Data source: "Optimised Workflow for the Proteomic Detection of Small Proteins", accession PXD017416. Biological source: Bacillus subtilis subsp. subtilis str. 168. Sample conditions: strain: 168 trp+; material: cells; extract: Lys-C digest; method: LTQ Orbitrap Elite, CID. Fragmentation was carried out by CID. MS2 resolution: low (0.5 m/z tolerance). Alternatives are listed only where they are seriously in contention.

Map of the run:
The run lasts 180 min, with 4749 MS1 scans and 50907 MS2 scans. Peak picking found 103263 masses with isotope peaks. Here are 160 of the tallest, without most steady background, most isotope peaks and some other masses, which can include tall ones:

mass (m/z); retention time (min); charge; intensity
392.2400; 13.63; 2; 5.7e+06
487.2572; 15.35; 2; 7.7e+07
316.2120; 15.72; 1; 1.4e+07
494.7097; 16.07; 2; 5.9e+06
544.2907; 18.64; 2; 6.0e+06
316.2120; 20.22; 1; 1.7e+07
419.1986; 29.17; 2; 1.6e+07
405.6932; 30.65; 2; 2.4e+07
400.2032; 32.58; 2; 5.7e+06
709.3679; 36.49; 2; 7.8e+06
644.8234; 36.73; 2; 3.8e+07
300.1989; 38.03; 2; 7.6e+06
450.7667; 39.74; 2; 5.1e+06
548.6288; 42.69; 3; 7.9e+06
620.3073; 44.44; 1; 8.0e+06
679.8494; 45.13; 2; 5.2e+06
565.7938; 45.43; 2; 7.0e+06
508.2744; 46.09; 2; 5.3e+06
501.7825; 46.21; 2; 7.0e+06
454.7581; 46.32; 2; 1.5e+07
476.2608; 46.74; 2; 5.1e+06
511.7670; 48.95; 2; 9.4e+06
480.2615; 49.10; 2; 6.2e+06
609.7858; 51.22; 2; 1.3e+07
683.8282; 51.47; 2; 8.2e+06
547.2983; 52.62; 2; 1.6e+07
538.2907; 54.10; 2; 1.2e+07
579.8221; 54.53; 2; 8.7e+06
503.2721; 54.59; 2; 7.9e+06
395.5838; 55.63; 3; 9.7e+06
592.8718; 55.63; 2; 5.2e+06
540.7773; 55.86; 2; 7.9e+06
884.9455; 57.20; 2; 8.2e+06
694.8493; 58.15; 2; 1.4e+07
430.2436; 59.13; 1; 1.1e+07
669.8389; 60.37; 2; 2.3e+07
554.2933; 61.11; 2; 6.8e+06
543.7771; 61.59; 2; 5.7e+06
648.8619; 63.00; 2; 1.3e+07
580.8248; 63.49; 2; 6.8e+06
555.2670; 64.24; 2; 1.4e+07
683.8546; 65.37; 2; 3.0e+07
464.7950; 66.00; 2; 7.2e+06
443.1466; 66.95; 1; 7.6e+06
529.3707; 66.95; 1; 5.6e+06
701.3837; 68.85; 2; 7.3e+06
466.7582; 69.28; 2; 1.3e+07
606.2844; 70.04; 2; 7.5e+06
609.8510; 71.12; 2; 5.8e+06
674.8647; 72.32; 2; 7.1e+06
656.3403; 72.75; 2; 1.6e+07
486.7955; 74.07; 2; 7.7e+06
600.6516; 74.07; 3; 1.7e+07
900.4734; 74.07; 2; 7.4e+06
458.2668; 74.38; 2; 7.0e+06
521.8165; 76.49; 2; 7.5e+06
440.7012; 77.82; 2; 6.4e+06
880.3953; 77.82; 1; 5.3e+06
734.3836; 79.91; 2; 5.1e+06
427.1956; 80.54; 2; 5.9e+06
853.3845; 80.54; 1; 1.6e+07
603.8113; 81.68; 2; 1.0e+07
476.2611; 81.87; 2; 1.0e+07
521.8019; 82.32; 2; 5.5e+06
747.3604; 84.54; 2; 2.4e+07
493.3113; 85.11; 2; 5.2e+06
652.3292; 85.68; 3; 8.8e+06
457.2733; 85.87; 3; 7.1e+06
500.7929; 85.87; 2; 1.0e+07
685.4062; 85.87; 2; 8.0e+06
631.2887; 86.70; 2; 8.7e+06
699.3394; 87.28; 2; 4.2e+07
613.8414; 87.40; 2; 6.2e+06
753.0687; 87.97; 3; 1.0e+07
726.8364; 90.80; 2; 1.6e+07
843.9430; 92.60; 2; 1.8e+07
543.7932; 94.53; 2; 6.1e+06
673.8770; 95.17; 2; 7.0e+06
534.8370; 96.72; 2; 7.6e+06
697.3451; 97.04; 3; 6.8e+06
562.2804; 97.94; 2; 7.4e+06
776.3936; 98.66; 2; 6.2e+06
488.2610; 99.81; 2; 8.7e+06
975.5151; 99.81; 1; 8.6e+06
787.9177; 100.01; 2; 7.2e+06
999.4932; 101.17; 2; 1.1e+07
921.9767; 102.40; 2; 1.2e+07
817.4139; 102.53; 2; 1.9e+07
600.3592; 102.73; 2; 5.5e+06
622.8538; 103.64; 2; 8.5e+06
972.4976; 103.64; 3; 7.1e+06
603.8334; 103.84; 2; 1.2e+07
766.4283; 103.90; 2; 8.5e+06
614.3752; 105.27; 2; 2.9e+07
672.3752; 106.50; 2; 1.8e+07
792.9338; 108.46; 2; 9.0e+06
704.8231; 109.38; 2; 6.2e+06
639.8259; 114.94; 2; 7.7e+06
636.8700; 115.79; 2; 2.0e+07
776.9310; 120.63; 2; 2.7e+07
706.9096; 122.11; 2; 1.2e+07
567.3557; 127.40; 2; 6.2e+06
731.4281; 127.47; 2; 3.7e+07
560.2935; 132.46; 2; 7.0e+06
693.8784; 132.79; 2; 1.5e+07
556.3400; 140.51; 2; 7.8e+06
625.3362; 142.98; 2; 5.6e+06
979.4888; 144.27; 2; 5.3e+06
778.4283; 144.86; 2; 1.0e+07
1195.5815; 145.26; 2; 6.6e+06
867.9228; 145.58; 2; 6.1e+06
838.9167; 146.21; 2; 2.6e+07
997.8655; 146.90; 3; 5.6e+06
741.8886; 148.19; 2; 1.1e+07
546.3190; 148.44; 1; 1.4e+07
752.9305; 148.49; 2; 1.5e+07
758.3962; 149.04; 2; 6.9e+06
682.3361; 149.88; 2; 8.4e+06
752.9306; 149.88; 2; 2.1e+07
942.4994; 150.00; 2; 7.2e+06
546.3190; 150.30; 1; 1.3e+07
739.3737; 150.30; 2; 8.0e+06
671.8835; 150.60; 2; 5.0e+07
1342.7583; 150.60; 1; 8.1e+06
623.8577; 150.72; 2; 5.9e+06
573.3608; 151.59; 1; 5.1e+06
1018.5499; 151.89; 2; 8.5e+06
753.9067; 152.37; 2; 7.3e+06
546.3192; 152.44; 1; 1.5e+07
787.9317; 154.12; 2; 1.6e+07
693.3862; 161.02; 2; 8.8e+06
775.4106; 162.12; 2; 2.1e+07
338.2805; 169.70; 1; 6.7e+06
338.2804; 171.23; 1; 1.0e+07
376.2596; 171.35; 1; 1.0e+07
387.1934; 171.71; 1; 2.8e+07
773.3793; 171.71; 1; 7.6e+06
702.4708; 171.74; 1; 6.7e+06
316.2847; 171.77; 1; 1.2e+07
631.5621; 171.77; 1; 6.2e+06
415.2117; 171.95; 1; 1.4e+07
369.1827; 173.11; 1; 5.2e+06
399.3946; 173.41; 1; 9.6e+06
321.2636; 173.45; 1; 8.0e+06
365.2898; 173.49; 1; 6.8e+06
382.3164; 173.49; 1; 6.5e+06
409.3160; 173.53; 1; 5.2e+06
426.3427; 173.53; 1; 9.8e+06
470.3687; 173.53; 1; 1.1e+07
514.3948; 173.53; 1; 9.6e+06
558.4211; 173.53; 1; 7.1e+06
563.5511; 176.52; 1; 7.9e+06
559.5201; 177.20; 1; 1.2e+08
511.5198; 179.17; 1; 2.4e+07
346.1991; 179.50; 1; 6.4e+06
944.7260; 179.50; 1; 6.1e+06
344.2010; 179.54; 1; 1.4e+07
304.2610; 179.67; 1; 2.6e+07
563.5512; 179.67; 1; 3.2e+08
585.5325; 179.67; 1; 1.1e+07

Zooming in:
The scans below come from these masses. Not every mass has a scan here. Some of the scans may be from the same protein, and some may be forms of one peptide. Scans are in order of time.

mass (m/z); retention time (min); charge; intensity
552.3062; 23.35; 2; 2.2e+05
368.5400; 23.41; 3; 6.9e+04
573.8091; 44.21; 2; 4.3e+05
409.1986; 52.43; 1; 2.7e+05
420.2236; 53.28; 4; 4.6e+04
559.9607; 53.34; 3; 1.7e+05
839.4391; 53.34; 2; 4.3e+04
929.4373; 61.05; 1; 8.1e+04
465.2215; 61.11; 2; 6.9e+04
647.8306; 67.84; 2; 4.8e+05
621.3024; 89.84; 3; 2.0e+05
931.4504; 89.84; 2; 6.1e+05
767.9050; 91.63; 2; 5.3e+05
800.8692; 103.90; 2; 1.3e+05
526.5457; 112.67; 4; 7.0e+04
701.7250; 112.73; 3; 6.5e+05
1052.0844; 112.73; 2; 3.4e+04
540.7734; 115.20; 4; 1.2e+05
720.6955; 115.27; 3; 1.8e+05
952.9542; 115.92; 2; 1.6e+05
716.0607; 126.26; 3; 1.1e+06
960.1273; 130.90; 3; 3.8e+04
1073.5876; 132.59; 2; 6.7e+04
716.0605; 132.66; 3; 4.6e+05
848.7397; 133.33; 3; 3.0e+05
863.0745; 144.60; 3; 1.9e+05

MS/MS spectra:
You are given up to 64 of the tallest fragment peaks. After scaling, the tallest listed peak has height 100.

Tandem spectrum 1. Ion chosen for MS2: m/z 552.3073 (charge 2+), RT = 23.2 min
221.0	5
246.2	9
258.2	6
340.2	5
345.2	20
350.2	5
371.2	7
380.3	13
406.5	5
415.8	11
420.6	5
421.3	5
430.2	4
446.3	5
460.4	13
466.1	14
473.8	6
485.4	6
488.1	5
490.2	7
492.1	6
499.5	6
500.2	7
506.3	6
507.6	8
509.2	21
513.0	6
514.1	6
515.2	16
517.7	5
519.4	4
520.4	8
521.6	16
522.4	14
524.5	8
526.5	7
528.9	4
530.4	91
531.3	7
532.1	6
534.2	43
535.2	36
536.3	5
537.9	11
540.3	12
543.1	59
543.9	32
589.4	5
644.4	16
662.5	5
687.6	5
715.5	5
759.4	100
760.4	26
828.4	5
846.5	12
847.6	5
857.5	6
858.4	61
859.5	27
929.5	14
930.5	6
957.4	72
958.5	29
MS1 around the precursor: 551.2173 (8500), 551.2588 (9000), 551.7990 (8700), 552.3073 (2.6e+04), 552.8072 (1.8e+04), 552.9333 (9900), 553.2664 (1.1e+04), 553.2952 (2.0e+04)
Fragment assignments: y2 (246.2), y4 (460.4), y5 (589.4), y7 (759.4), y8 (846.5), b2 (258.2), b5 (515.2), b6 (644.4), b8 (858.4), b9 (957.4), y8-H2O (828.4), a9 (929.5), b3 or y3 (345.2), y7++ or b7++ (380.3), prec-H2O++ (543.1), y7 isotope (760.4), y8 isotope (847.6), b8 isotope (859.5), b9 isotope (958.5)
Proposed peptides:
1. TRSAVEDVVK (almost certain, 99%)
From: Putative NAD(P)H nitroreductase YfkO (yfkO, O34475)

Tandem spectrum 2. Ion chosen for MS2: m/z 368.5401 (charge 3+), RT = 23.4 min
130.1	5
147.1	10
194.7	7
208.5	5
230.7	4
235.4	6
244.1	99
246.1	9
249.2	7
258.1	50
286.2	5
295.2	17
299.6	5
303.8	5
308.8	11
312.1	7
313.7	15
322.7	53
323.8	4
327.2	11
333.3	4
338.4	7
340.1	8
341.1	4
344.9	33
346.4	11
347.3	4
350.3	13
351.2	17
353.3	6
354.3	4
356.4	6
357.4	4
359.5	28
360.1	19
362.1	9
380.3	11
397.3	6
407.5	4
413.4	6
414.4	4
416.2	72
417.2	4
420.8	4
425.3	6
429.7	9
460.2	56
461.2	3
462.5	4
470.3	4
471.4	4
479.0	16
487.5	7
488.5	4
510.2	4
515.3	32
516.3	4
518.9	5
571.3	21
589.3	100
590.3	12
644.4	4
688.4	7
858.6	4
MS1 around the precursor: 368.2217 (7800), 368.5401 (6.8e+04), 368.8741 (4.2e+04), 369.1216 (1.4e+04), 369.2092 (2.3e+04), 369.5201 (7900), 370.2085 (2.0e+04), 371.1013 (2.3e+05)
Same neutral mass as scan 1, in a different charge state and at about the same time. Shared peaks include that scan's b5, b6, y2, y4 and y5.
Fragment assignments: y1 (147.1), y2 (246.1), y4 (460.2), y5 (589.3), y5++ (295.2), y6 (688.4), y6++ (344.9), b4 (416.2), b5 (515.3), b6 (644.4), b6++ (322.7), b8++ (429.7), b9++ (479.0), y5-H2O (571.3), b6-H2O++ (313.7), b2 or b5++ (258.1), b3-H2O or y3-H2O (327.2), b7++ or y7++ (380.3), b4 isotope (417.2), y4 isotope (461.2), b5 isotope (516.3), y5 isotope (590.3)
Proposed peptides:
1. TRSAVEDVVK (almost certain, 99%)
From: Putative NAD(P)H nitroreductase YfkO (yfkO, O34475)

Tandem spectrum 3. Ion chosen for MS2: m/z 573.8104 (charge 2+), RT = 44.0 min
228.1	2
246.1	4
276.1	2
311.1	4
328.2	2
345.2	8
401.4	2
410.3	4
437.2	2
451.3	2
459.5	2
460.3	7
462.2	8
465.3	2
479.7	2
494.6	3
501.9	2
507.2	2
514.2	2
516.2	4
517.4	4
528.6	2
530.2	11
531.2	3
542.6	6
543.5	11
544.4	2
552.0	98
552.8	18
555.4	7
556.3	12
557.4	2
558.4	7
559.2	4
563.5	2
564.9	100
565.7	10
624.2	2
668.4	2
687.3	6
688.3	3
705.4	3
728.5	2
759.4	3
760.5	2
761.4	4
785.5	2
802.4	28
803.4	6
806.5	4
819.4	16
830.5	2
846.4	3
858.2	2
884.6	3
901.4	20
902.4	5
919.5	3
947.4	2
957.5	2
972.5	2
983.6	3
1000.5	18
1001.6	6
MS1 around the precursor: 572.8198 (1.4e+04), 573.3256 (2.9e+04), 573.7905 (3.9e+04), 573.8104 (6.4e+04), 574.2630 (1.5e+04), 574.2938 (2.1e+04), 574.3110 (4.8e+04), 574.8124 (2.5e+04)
Against scan 1, this peptide measures about 43.01 Da heavier. Shared peaks include scan 1's y2, y4, y7 and y8. Shifted by that mass: scan 1's b5 to 558.4, b6 to 687.3, b8 to 901.4, b9 to 1000.5.
Fragment assignments: y2 (246.1), y3 (345.2), y4 (460.3), y7 (759.4), y8 (846.4), b5 (558.4), b6 (687.3), b7 (802.4), b8 (901.4), b9 (1000.5), y2-H2O (228.1), prec-H2O++ (564.9), y7 isotope (760.5), b7 isotope (803.4), b8 isotope (902.4), b9 isotope (1001.6)
Proposed peptides:
1. [Carbamyl]-TRSAVEDVVK (highly likely, 85%)
2. other (less likely, 15%)
From: Putative NAD(P)H nitroreductase YfkO (yfkO, O34475)

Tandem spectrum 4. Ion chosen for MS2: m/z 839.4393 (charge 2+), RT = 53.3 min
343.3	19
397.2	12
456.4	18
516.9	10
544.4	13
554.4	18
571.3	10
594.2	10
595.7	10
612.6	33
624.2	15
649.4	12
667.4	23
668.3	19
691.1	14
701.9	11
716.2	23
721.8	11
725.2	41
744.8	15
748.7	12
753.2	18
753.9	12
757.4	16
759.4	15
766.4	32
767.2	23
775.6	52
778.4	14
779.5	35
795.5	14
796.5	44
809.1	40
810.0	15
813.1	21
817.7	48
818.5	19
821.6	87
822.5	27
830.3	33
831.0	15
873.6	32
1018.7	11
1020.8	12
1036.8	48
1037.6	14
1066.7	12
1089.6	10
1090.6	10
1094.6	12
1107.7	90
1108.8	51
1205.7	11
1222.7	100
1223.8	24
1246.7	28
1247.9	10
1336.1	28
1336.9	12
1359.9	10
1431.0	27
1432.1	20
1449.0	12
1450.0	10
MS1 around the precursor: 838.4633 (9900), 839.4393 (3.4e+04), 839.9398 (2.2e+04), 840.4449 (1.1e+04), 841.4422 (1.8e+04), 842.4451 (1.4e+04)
Fragment assignments: y5 (612.6), y6 (759.4), y7 (873.6), y8 (1036.8), y9 (1107.7), y10 (1222.7), y11 (1336.1), y12 (1449.0), y12++ (725.2), b3 (343.3), b5 (571.3), b9 (1066.7), b11 (1359.9), b12 (1431.0), y8-H2O (1018.7), y4 or b4 (456.4), b5-NH3 or y9++ (554.4), b12++ or y12-H2O++ (716.2), b10-NH3 or y10-NH3 (1205.7), prec-H2O++ (830.3), y8 isotope (1037.6), y9 isotope (1108.8), y10 isotope (1223.8), y11 isotope (1336.9), b12 isotope (1432.1), y12 isotope (1450.0)
Proposed peptides:
1. TQILDAYNFRHATK (almost certain, 99%)
From: Putative NAD(P)H nitroreductase YfkO (yfkO, O34475)

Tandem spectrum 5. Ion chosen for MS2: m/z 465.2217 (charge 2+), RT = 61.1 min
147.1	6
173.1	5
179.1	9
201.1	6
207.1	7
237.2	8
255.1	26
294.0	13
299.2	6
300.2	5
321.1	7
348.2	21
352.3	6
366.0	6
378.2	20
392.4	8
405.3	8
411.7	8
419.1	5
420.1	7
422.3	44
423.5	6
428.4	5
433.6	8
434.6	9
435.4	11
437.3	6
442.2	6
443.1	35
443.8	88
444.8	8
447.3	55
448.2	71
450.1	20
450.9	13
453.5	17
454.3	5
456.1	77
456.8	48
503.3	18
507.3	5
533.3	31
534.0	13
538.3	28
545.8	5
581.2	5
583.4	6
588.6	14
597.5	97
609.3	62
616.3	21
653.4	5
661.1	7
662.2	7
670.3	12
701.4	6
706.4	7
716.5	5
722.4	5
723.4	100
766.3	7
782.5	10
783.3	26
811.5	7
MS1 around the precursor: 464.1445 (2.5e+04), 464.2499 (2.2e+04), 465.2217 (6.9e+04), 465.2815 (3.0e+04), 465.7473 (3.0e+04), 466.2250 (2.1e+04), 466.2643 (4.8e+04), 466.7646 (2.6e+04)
Fragment assignments: y1 (147.1), y4 (538.3), y5 (609.3), y6 (723.4), b1 (207.1), b2 (321.1), b4 (507.3), b5 (670.3), b6 (783.3), y3-H2O (405.3), y6-NH3 (706.4), b6-NH3 (766.3), a1 (179.1), prec-H2O++ (456.1)
Proposed peptides:
1. [Carbamyl]-YNADYIK (highly likely, 85%)
2. other (less likely, 15%)
From: Putative NAD(P)H nitroreductase YfkO (yfkO, O34475)

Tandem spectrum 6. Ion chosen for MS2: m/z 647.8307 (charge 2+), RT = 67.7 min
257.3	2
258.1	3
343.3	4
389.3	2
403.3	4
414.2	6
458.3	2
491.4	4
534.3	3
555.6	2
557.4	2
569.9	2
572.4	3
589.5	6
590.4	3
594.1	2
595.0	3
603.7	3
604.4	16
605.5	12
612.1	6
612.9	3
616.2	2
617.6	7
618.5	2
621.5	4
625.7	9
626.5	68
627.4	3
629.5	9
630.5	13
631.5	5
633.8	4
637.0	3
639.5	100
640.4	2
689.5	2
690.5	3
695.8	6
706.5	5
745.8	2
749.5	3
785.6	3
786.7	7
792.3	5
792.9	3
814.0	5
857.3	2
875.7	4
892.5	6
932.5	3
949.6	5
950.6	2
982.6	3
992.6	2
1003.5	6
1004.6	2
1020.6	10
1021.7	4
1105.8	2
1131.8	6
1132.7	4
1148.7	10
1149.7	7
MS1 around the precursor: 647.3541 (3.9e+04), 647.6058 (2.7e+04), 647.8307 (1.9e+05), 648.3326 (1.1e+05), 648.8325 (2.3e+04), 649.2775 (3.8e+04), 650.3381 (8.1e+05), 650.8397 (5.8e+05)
Fragment assignments: y4 (403.3), y5 (589.5), y6 (690.5), y8 (982.6), y9++ (569.9), b4 (605.5), b5 (706.5), b6 (892.5), b7 (949.6), b8 (1020.6), b9 (1148.7), y2-H2O (257.3), y5-NH3 (572.4), b5-NH3 (689.5), b7-NH3 (932.5), b8-NH3 (1003.5), a8 (992.6), b7 isotope (950.6), b8-NH3 isotope (1004.6), b8 isotope (1021.7), b9 isotope (1149.7)
Proposed peptides:
1. [Carbamyl]-LREYTWGAQK (highly likely, 85%)
2. other (less likely, 15%)
From: Putative NAD(P)H nitroreductase YfkO (yfkO, O34475)

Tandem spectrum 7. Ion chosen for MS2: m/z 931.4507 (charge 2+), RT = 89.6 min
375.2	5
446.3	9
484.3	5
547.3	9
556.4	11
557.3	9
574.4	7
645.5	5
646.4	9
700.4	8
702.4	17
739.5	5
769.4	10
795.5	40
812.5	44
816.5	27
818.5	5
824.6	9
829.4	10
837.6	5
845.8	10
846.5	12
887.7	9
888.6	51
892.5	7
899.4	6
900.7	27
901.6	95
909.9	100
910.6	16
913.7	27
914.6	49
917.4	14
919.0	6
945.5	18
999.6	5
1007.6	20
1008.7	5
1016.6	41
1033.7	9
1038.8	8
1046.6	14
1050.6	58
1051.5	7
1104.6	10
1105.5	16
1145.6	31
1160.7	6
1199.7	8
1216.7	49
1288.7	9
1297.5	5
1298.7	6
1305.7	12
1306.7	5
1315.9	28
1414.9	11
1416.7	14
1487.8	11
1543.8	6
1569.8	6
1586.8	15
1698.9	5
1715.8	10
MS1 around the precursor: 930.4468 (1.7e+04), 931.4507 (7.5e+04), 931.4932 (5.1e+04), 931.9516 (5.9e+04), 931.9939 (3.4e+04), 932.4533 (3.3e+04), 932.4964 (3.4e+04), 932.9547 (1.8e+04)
Fragment assignments: y3 (375.2), y4 (446.3), y5 (574.4), y6 (645.5), y7 (702.4), y8 (816.5), y9 (945.5), y10 (1016.6), y11 (1145.6), y12 (1216.7), y13 (1315.9), y14 (1414.9), y15 (1543.8), b5 (547.3), b6 (646.4), b8 (846.5), b9 (917.4), b10 (1046.6), b11 (1160.7), b13 (1288.7), b14 (1416.7), b15 (1487.8), b16 (1586.8), b17 (1715.8), y5-H2O (556.4), y10-NH3 (999.6), y13-H2O (1297.5), y13-NH3 (1298.7), b7-NH3 (700.4), b8-NH3 (829.4), b9-H2O (899.4), b16-NH3 (1569.8), b17-NH3 (1698.9), a8 (818.5)
Proposed peptides:
1. NGFEVVAEAENGAQAVEK (almost certain, 99%)
From: Chemotaxis protein CheY (cheY, P24072)

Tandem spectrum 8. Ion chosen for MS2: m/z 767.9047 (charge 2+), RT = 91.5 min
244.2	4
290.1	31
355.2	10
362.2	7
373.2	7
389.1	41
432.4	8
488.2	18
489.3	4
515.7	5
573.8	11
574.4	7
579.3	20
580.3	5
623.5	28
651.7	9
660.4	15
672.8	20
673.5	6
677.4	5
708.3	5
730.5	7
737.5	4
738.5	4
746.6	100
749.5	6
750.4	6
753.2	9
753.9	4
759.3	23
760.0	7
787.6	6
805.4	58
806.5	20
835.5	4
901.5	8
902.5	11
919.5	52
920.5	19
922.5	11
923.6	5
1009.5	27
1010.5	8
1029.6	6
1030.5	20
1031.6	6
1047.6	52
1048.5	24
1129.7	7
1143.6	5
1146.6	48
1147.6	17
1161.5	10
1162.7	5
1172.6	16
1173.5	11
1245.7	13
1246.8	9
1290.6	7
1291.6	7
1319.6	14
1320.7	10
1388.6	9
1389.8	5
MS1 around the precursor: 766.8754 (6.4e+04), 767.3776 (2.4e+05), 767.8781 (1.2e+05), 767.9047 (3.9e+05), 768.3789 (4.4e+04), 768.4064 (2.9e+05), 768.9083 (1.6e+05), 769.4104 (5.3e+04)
Fragment assignments: y3 (432.4), y4 (579.3), y5 (708.3), y6 (805.4), y7 (919.5), y8 (1047.6), y9 (1146.6), y9++ (573.8), y10 (1245.7), y10++ (623.5), y11++ (672.8), b2 (290.1), b3 (389.1), b4 (488.2), b6 (730.5), b11 (1388.6), y7-H2O (901.5), y7-NH3 (902.5), y8-H2O (1029.6), y8-NH3 (1030.5), y9-NH3 (1129.7), b4 isotope (489.3), y4 isotope (580.3), y6 isotope (806.5), y7 isotope (920.5), y8-NH3 isotope (1031.6), y8 isotope (1048.5), y9 isotope (1147.6), y10 isotope (1246.8), b11 isotope (1389.8)
Proposed peptides:
1. [Carbamyl]-FVVVQNPEFREK (highly likely, 90%)
From: Putative NAD(P)H nitroreductase YfkO (yfkO, O34475)

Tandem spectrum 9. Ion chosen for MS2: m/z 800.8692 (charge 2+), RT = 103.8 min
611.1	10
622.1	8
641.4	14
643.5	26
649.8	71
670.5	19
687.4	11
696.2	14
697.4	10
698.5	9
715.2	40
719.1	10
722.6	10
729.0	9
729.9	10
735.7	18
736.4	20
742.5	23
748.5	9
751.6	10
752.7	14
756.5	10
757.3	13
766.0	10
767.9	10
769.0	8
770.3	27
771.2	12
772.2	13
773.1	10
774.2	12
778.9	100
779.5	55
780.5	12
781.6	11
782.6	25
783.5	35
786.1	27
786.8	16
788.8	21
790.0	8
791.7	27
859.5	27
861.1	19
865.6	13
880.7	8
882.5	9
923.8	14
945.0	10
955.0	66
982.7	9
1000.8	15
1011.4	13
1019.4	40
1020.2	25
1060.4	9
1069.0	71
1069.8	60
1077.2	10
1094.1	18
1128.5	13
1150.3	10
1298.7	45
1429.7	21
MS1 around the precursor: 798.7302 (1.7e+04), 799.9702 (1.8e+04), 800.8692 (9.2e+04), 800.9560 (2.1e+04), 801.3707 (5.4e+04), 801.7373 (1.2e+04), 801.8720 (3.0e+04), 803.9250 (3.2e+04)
Fragment assignments: -
Proposed peptides: not identified

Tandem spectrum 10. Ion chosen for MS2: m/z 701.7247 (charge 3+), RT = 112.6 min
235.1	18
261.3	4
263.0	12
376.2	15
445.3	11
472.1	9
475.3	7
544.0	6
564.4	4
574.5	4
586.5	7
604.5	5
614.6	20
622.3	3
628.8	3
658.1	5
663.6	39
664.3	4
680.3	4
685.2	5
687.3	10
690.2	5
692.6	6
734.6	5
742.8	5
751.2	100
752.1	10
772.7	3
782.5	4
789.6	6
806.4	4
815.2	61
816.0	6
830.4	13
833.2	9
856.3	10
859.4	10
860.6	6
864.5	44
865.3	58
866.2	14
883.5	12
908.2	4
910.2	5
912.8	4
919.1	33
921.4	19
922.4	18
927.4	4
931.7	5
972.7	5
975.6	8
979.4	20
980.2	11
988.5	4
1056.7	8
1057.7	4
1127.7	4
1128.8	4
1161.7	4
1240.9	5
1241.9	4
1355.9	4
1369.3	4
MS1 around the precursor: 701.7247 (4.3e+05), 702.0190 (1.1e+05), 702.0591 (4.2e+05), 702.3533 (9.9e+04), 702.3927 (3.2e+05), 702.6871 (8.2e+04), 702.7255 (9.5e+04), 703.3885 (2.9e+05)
Fragment assignments: y2 (261.3), y4 (445.3), y5 (574.5), y6 (687.3), y8++ (472.1), y10 (1128.8), y11++ (628.8), y13++ (751.2), y14++ (815.2), y15++ (864.5), y16++ (921.4), y16+++ (614.6), y17+++ (663.6), b2 (263.0), b3 (376.2), b4 (475.3), b8 (975.6), b10 (1161.7), b15++ (865.3), b17++ (979.4), a2 (235.1), b14++ or b7-NH3 (830.4)
Proposed peptides:
1. DFIVKPFQADRVLEAINK (almost certain, 99%)
From: Chemotaxis protein CheY (cheY, P24072)

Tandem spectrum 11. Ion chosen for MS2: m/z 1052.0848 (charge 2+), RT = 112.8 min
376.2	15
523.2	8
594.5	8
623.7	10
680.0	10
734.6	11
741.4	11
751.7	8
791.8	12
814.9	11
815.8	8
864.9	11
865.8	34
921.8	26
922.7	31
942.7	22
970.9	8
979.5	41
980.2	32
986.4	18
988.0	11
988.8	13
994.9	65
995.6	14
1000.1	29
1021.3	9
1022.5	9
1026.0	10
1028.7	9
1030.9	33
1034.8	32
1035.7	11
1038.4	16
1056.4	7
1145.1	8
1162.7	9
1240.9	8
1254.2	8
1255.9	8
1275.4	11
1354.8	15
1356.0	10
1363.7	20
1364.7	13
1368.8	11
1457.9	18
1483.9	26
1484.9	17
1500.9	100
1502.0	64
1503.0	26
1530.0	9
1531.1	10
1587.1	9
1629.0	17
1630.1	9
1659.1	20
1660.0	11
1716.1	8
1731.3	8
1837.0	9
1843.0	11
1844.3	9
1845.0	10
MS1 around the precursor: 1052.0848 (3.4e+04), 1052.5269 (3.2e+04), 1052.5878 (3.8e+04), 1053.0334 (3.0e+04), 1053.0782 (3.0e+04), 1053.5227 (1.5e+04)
The same neutral mass as scan 10, at another charge and at about the same time. Recurring here: scan 10's b3, b15++ and b17++.
Fragment assignments: y8 (942.7), y13 (1500.9), y14 (1629.0), y17++ (994.9), b3 (376.2), b13 (1530.0), b14 (1659.1), b15++ (865.8), b16 (1843.0), b17++ (979.5), y13-NH3 (1483.9), b9-H2O (1028.7), y13-NH3 isotope (1484.9), y13 isotope (1502.0), b13 isotope (1531.1), y14 isotope (1630.1), b14 isotope (1660.0)
Proposed peptides:
1. DFIVKPFQADRVLEAINK (almost certain, 99%)
From: Chemotaxis protein CheY (cheY, P24072)

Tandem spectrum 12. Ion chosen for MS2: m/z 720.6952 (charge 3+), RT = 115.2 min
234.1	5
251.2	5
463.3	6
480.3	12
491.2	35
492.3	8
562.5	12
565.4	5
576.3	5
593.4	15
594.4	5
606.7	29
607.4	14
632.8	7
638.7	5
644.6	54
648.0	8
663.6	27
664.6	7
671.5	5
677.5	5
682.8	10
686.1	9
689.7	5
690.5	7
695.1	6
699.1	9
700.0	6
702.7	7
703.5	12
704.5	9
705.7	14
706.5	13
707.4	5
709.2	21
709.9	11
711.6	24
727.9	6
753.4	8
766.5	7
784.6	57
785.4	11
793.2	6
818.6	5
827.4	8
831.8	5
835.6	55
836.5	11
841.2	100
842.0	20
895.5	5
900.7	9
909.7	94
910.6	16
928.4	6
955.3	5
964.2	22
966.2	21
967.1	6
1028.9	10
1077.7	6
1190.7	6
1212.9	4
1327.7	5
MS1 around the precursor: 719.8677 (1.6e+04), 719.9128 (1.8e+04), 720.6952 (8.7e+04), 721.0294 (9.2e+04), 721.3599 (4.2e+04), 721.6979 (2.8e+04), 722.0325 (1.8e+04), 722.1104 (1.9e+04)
Fragment assignments: y2 (234.1), y4 (491.2), y6 (753.4), y9++ (562.5), y11++ (663.6), y12++ (727.9), y13++ (784.6), y14++ (841.2), y15++ (909.7), y16++ (966.2), y16+++ (644.6), y17+++ (682.8), b4 (480.3), b5 (593.4), b6 (706.5), b11++ (648.0), b15++ (928.4), b16++ (964.2), y15-H2O++ (900.7), b4-NH3 (463.3), b5-NH3 (576.3), a5 (565.4), b14++ or b7 (835.6), y4 isotope (492.3), b5 isotope (594.4), b6 isotope (707.4)
Proposed peptides:
1. NDLHLLESDRTLFDWASK (almost certain, 99%)
From: Putative NAD(P)H nitroreductase YfkO (yfkO, O34475)

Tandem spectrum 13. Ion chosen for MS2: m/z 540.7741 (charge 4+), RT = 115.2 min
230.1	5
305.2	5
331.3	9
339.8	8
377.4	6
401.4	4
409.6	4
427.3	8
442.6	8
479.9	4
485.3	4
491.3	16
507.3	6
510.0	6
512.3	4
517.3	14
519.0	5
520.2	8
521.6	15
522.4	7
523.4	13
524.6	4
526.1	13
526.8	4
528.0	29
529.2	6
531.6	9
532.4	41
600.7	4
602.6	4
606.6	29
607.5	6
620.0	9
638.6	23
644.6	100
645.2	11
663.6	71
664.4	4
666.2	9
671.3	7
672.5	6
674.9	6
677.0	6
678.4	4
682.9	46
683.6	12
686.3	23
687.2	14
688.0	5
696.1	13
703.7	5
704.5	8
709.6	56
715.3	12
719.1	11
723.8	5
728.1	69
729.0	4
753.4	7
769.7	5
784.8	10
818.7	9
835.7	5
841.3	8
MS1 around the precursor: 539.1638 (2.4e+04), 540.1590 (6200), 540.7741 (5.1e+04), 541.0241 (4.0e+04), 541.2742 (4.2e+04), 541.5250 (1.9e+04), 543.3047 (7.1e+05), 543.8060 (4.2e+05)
Same neutral mass as scan 12, at another charge and at about the same time. Shared peaks include that scan's y4, y6, y11++, y12++, y13++, y16+++ and y17+++.
Fragment assignments: y3 (305.2), y4 (491.3), y6 (753.4), y10++ (620.0), y11++ (663.6), y12++ (728.1), y13++ (784.8), y13+++ (523.4), y16+++ (644.6), y17+++ (682.9), b2 (230.1), b12++ (704.5)
Proposed peptides:
1. NDLHLLESDRTLFDWASK (almost certain, 99%)
From: Putative NAD(P)H nitroreductase YfkO (yfkO, O34475)

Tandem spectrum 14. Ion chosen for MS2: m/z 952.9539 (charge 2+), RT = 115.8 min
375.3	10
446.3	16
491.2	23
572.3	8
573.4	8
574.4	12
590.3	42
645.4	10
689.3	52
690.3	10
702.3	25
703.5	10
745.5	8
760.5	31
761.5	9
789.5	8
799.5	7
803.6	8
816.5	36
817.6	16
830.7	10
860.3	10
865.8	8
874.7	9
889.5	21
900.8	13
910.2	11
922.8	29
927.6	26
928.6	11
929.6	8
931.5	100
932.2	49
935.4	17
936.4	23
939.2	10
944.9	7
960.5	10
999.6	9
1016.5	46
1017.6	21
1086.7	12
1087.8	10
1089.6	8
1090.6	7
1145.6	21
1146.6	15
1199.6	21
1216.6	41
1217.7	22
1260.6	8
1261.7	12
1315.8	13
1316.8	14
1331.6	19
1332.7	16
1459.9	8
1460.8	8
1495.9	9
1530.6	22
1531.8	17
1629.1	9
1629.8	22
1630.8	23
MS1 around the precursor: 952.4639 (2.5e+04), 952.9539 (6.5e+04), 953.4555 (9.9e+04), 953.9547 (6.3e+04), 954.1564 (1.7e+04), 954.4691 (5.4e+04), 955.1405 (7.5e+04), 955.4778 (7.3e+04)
Relative to scan 7, this peptide measures about 43.01 Da heavier. Shared peaks include scan 7's y5, y6, y7, y8, y10, y11, y12 and y13. Moved by the same mass: scan 7's b5 to 590.3, b6 to 689.3, b8 to 889.5, b9 to 960.5, b10 to 1089.6.
Fragment assignments: y3 (375.3), y4 (446.3), y5 (574.4), y6 (645.4), y7 (702.3), y8 (816.5), y10 (1016.5), y11 (1145.6), y12 (1216.6), y13 (1315.8), y17++ (874.7), b4 (491.2), b5 (590.3), b6 (689.3), b7 (760.5), b8 (889.5), b9 (960.5), b10 (1089.6), b12 (1260.6), b13 (1331.6), b14 (1459.9), b15 (1530.6), b16 (1629.8), y8-NH3 (799.5), y12-NH3 (1199.6), b5-H2O (572.3), y11++ or b5-NH3 (573.4), prec-NH3++ (944.9), b6 isotope (690.3), y7 isotope (703.5), b7 isotope (761.5), y8 isotope (817.6), y10 isotope (1017.6), b10 isotope (1090.6), y11 isotope (1146.6), y12 isotope (1217.7), b13 isotope (1332.7), b14 isotope (1460.8), b15 isotope (1531.8), b16 isotope (1630.8)
Proposed peptides:
1. [Carbamyl]-NGFEVVAEAENGAQAVEK (highly likely, 90%)
From: Chemotaxis protein CheY (cheY, P24072)

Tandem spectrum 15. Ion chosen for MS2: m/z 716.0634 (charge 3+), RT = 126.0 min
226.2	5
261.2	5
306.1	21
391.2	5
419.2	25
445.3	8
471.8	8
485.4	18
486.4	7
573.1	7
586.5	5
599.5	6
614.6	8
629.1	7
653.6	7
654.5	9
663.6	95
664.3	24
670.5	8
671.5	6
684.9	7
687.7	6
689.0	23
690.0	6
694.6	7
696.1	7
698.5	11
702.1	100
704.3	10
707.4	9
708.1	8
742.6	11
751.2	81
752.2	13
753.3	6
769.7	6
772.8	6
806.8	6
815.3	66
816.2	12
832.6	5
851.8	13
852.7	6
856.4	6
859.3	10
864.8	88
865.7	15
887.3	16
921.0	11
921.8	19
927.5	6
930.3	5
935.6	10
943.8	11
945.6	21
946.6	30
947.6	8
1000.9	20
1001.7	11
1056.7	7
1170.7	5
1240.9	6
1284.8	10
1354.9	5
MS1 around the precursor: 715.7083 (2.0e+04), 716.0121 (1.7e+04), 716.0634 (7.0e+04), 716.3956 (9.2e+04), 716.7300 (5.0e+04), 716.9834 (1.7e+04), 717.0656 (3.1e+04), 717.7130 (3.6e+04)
Against scan 11, the neutral mass is about 43.01 Da heavier. Moved by the same mass, divided by the ion's charge: scan 11's b3 to 419.2, b15++ to 887.3, b17++ to 1000.9.
Fragment assignments: y2 (261.2), y4 (445.3), y8++ (471.8), y11++ (629.1), y12++ (702.1), y13++ (751.2), y14++ (815.3), y15++ (864.8), y16++ (921.0), y16+++ (614.6), y17+++ (663.6), b2 (306.1), b3 (419.2), b14++ (851.8), b15++ (887.3), b16++ (943.8), b17++ (1000.9), a3 (391.2)
Proposed peptides:
1. [Carbamyl]-DFIVKPFQADRVLEAINK (more likely than not, 80%)
2. other (less likely, 20%)
From: Chemotaxis protein CheY (cheY, P24072), if the peptide is right

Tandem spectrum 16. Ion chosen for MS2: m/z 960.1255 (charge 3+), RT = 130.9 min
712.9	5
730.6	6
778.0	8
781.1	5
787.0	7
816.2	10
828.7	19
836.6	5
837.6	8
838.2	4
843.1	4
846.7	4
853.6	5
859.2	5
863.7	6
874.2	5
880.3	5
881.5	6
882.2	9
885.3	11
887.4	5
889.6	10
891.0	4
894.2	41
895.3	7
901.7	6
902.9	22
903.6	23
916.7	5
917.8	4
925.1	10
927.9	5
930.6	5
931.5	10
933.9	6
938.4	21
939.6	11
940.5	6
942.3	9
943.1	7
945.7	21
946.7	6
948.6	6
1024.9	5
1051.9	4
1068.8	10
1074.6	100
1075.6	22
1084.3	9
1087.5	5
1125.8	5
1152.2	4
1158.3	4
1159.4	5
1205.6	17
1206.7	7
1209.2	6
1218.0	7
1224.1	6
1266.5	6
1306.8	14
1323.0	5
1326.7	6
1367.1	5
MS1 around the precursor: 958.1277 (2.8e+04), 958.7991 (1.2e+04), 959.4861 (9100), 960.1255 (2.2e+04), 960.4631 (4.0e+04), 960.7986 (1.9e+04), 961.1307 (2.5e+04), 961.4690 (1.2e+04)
Fragment assignments: -
Proposed peptides: no reliable match

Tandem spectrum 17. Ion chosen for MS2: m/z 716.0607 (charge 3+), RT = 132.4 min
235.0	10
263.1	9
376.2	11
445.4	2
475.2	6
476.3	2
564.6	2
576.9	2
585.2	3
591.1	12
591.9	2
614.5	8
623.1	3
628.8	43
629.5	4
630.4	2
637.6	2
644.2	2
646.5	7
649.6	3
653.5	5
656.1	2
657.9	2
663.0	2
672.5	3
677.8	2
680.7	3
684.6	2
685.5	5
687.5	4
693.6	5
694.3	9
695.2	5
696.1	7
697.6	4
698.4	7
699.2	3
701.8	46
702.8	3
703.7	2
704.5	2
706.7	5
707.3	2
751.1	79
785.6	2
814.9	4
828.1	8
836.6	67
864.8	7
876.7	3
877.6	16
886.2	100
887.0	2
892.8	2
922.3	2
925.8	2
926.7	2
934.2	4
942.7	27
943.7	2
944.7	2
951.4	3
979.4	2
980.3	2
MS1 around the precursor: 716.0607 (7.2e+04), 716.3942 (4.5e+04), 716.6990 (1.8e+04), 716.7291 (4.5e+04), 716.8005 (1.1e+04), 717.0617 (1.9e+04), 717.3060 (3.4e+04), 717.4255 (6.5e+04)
Relative to scan 10, this peptide measures about 43.01 Da heavier. The peaks in common include scan 10's b2, b3, b4, y6, y11++ and y13++. Moved by the same mass, divided by the ion's charge: that scan's y14++ to 836.6, y15++ to 886.2, y16++ to 942.7.
Fragment assignments: y6 (687.5), y11++ (628.8), y13++ (751.1), y14++ (836.6), y15++ (886.2), y15+++ (591.1), y16++ (942.7), b2 (263.1), b3 (376.2), b4 (475.2), b5 (646.5), y12-NH3++ (694.3), a2 (235.0), b4 isotope (476.3)
Proposed peptides:
1. DFIVK[Carbamyl]PFQADRVLEAINK (highly likely, 90%)
From: Chemotaxis protein CheY (cheY, P24072)

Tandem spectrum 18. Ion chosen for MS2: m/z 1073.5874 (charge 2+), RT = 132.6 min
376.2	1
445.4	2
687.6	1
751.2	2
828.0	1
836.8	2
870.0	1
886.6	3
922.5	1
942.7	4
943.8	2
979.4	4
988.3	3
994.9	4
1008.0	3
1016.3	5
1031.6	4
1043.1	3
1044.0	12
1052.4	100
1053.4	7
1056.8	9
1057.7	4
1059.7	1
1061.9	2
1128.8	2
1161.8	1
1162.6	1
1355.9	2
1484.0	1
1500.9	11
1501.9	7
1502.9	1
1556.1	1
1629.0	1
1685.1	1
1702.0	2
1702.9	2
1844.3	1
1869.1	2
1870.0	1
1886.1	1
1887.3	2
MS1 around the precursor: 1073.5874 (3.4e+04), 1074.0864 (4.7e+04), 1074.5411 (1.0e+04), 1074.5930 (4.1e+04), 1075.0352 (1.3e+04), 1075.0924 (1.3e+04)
Compared with scan 11, the neutral mass is about 43.01 Da heavier. The peaks in common include that scan's y8, y13 and y17++. Shifted by that mass: scan 11's b14 to 1702.0, b16 to 1886.1.
Fragment assignments: y4 (445.4), y6 (687.6), y8 (942.7), y10 (1128.8), y13 (1500.9), y17++ (994.9), b14 (1702.0), b16 (1886.1), b16-NH3 (1869.1), y8 isotope (943.8), y13 isotope (1501.9), b14 isotope (1702.9), b16-NH3 isotope (1870.0)
Proposed peptides:
1. [Carbamyl]-DFIVKPFQADRVLEAINK (about even, 60%)
2. DFIVK[Carbamyl]PFQADRVLEAINK (less likely, 15%)
3. other (less likely, 25%)
Same sequence; the site is what is uncertain.
From: Chemotaxis protein CheY (cheY, P24072), if the peptide is right

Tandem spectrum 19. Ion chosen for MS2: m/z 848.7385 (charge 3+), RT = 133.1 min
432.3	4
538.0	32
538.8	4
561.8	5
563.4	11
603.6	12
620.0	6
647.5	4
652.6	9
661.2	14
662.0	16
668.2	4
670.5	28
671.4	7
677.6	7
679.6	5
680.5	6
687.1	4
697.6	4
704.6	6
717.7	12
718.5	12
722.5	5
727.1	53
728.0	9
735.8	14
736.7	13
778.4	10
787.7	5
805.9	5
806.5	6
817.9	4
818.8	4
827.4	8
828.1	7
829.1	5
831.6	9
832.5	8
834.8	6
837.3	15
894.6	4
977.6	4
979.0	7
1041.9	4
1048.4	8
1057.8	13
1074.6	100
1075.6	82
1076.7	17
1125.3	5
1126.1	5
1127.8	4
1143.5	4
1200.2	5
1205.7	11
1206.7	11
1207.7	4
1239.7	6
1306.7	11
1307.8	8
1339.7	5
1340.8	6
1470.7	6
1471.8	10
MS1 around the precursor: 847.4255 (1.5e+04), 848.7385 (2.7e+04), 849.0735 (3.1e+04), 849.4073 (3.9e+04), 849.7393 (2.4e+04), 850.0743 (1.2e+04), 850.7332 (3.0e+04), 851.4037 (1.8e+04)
Fragment assignments: y4 (432.3), y7 (717.7), y9 (977.6), y10 (1074.6), y10++ (538.0), y11 (1205.7), y11++ (603.6), y12 (1306.7), b7 (778.4), b10++ (563.4), b11++ (620.0), b12 (1339.7), b12++ (670.5), b13 (1470.7), b13++ (735.8), b13-H2O++ (727.1), y10 isotope (1075.6), y12 isotope (1307.8)
Proposed peptides:
1. EHSPDLVTMDITMPEMDGITALK (almost certain, 99%)
From: Chemotaxis protein CheY (cheY, P24072)

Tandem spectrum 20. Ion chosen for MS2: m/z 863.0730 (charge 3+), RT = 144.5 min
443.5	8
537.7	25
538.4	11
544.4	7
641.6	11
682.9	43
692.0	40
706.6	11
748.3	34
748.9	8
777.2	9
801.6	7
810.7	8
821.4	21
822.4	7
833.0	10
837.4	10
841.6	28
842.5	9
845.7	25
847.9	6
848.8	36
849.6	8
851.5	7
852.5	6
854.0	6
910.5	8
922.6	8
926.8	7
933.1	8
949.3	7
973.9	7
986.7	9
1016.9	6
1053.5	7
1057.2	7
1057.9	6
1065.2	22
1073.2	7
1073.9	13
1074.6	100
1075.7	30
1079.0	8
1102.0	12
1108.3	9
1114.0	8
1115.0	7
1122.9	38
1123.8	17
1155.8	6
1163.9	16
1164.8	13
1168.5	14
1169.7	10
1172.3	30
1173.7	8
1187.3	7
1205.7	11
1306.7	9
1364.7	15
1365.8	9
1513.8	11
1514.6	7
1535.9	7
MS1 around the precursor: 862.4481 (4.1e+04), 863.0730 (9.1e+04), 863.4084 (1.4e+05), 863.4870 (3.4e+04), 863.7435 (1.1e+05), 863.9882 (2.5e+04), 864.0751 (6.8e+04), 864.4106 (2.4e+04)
Fragment assignments: -
Proposed peptides: no confident match

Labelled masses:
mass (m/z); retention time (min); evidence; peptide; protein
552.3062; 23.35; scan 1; TRSAVEDVVK; yfkO
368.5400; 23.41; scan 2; TRSAVEDVVK; yfkO
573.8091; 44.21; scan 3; [Carbamyl]-TRSAVEDVVK; yfkO
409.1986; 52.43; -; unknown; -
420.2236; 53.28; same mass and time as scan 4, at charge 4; TQILDAYNFRHATK; yfkO
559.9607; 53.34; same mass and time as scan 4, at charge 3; TQILDAYNFRHATK; yfkO
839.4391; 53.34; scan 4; TQILDAYNFRHATK; yfkO
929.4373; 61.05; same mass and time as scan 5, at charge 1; [Carbamyl]-YNADYIK; yfkO
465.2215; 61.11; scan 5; [Carbamyl]-YNADYIK; yfkO
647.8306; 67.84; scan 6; [Carbamyl]-LREYTWGAQK; yfkO
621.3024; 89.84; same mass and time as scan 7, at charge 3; NGFEVVAEAENGAQAVEK; cheY
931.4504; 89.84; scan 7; NGFEVVAEAENGAQAVEK; cheY
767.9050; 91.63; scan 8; [Carbamyl]-FVVVQNPEFREK; yfkO
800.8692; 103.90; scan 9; unknown; -
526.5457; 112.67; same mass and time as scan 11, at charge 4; DFIVKPFQADRVLEAINK; cheY
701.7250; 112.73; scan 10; DFIVKPFQADRVLEAINK; cheY
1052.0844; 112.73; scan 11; DFIVKPFQADRVLEAINK; cheY
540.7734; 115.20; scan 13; NDLHLLESDRTLFDWASK; yfkO
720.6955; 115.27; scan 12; NDLHLLESDRTLFDWASK; yfkO
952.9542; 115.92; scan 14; [Carbamyl]-NGFEVVAEAENGAQAVEK; cheY
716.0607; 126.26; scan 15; [Carbamyl]-DFIVKPFQADRVLEAINK (uncertain); cheY, if the peptide is right
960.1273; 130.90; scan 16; unknown; -
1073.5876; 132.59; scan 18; [Carbamyl]-DFIVKPFQADRVLEAINK (uncertain); cheY, if the peptide is right
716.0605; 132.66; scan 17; DFIVK[Carbamyl]PFQADRVLEAINK; cheY
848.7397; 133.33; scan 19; EHSPDLVTMDITMPEMDGITALK; cheY
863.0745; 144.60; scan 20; unknown; -

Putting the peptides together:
- Scans 1, 2, 3, 4, 5, 6, 8, 12 and 13: 6 peptides of Putative NAD(P)H nitroreductase YfkO (yfkO, O34475). These scans cover residues 6-19, 53-74, 95-101, 128-145 and 210-219 of its 221 residues.
- Scans 7, 10, 11, 14, 17 and 19: 3 peptides of Chemotaxis protein CheY (cheY, P24072). These scans cover residues 25-42, 45-67 and 100-117 of its 120 residues. Scans 15 and 18 may belong here too.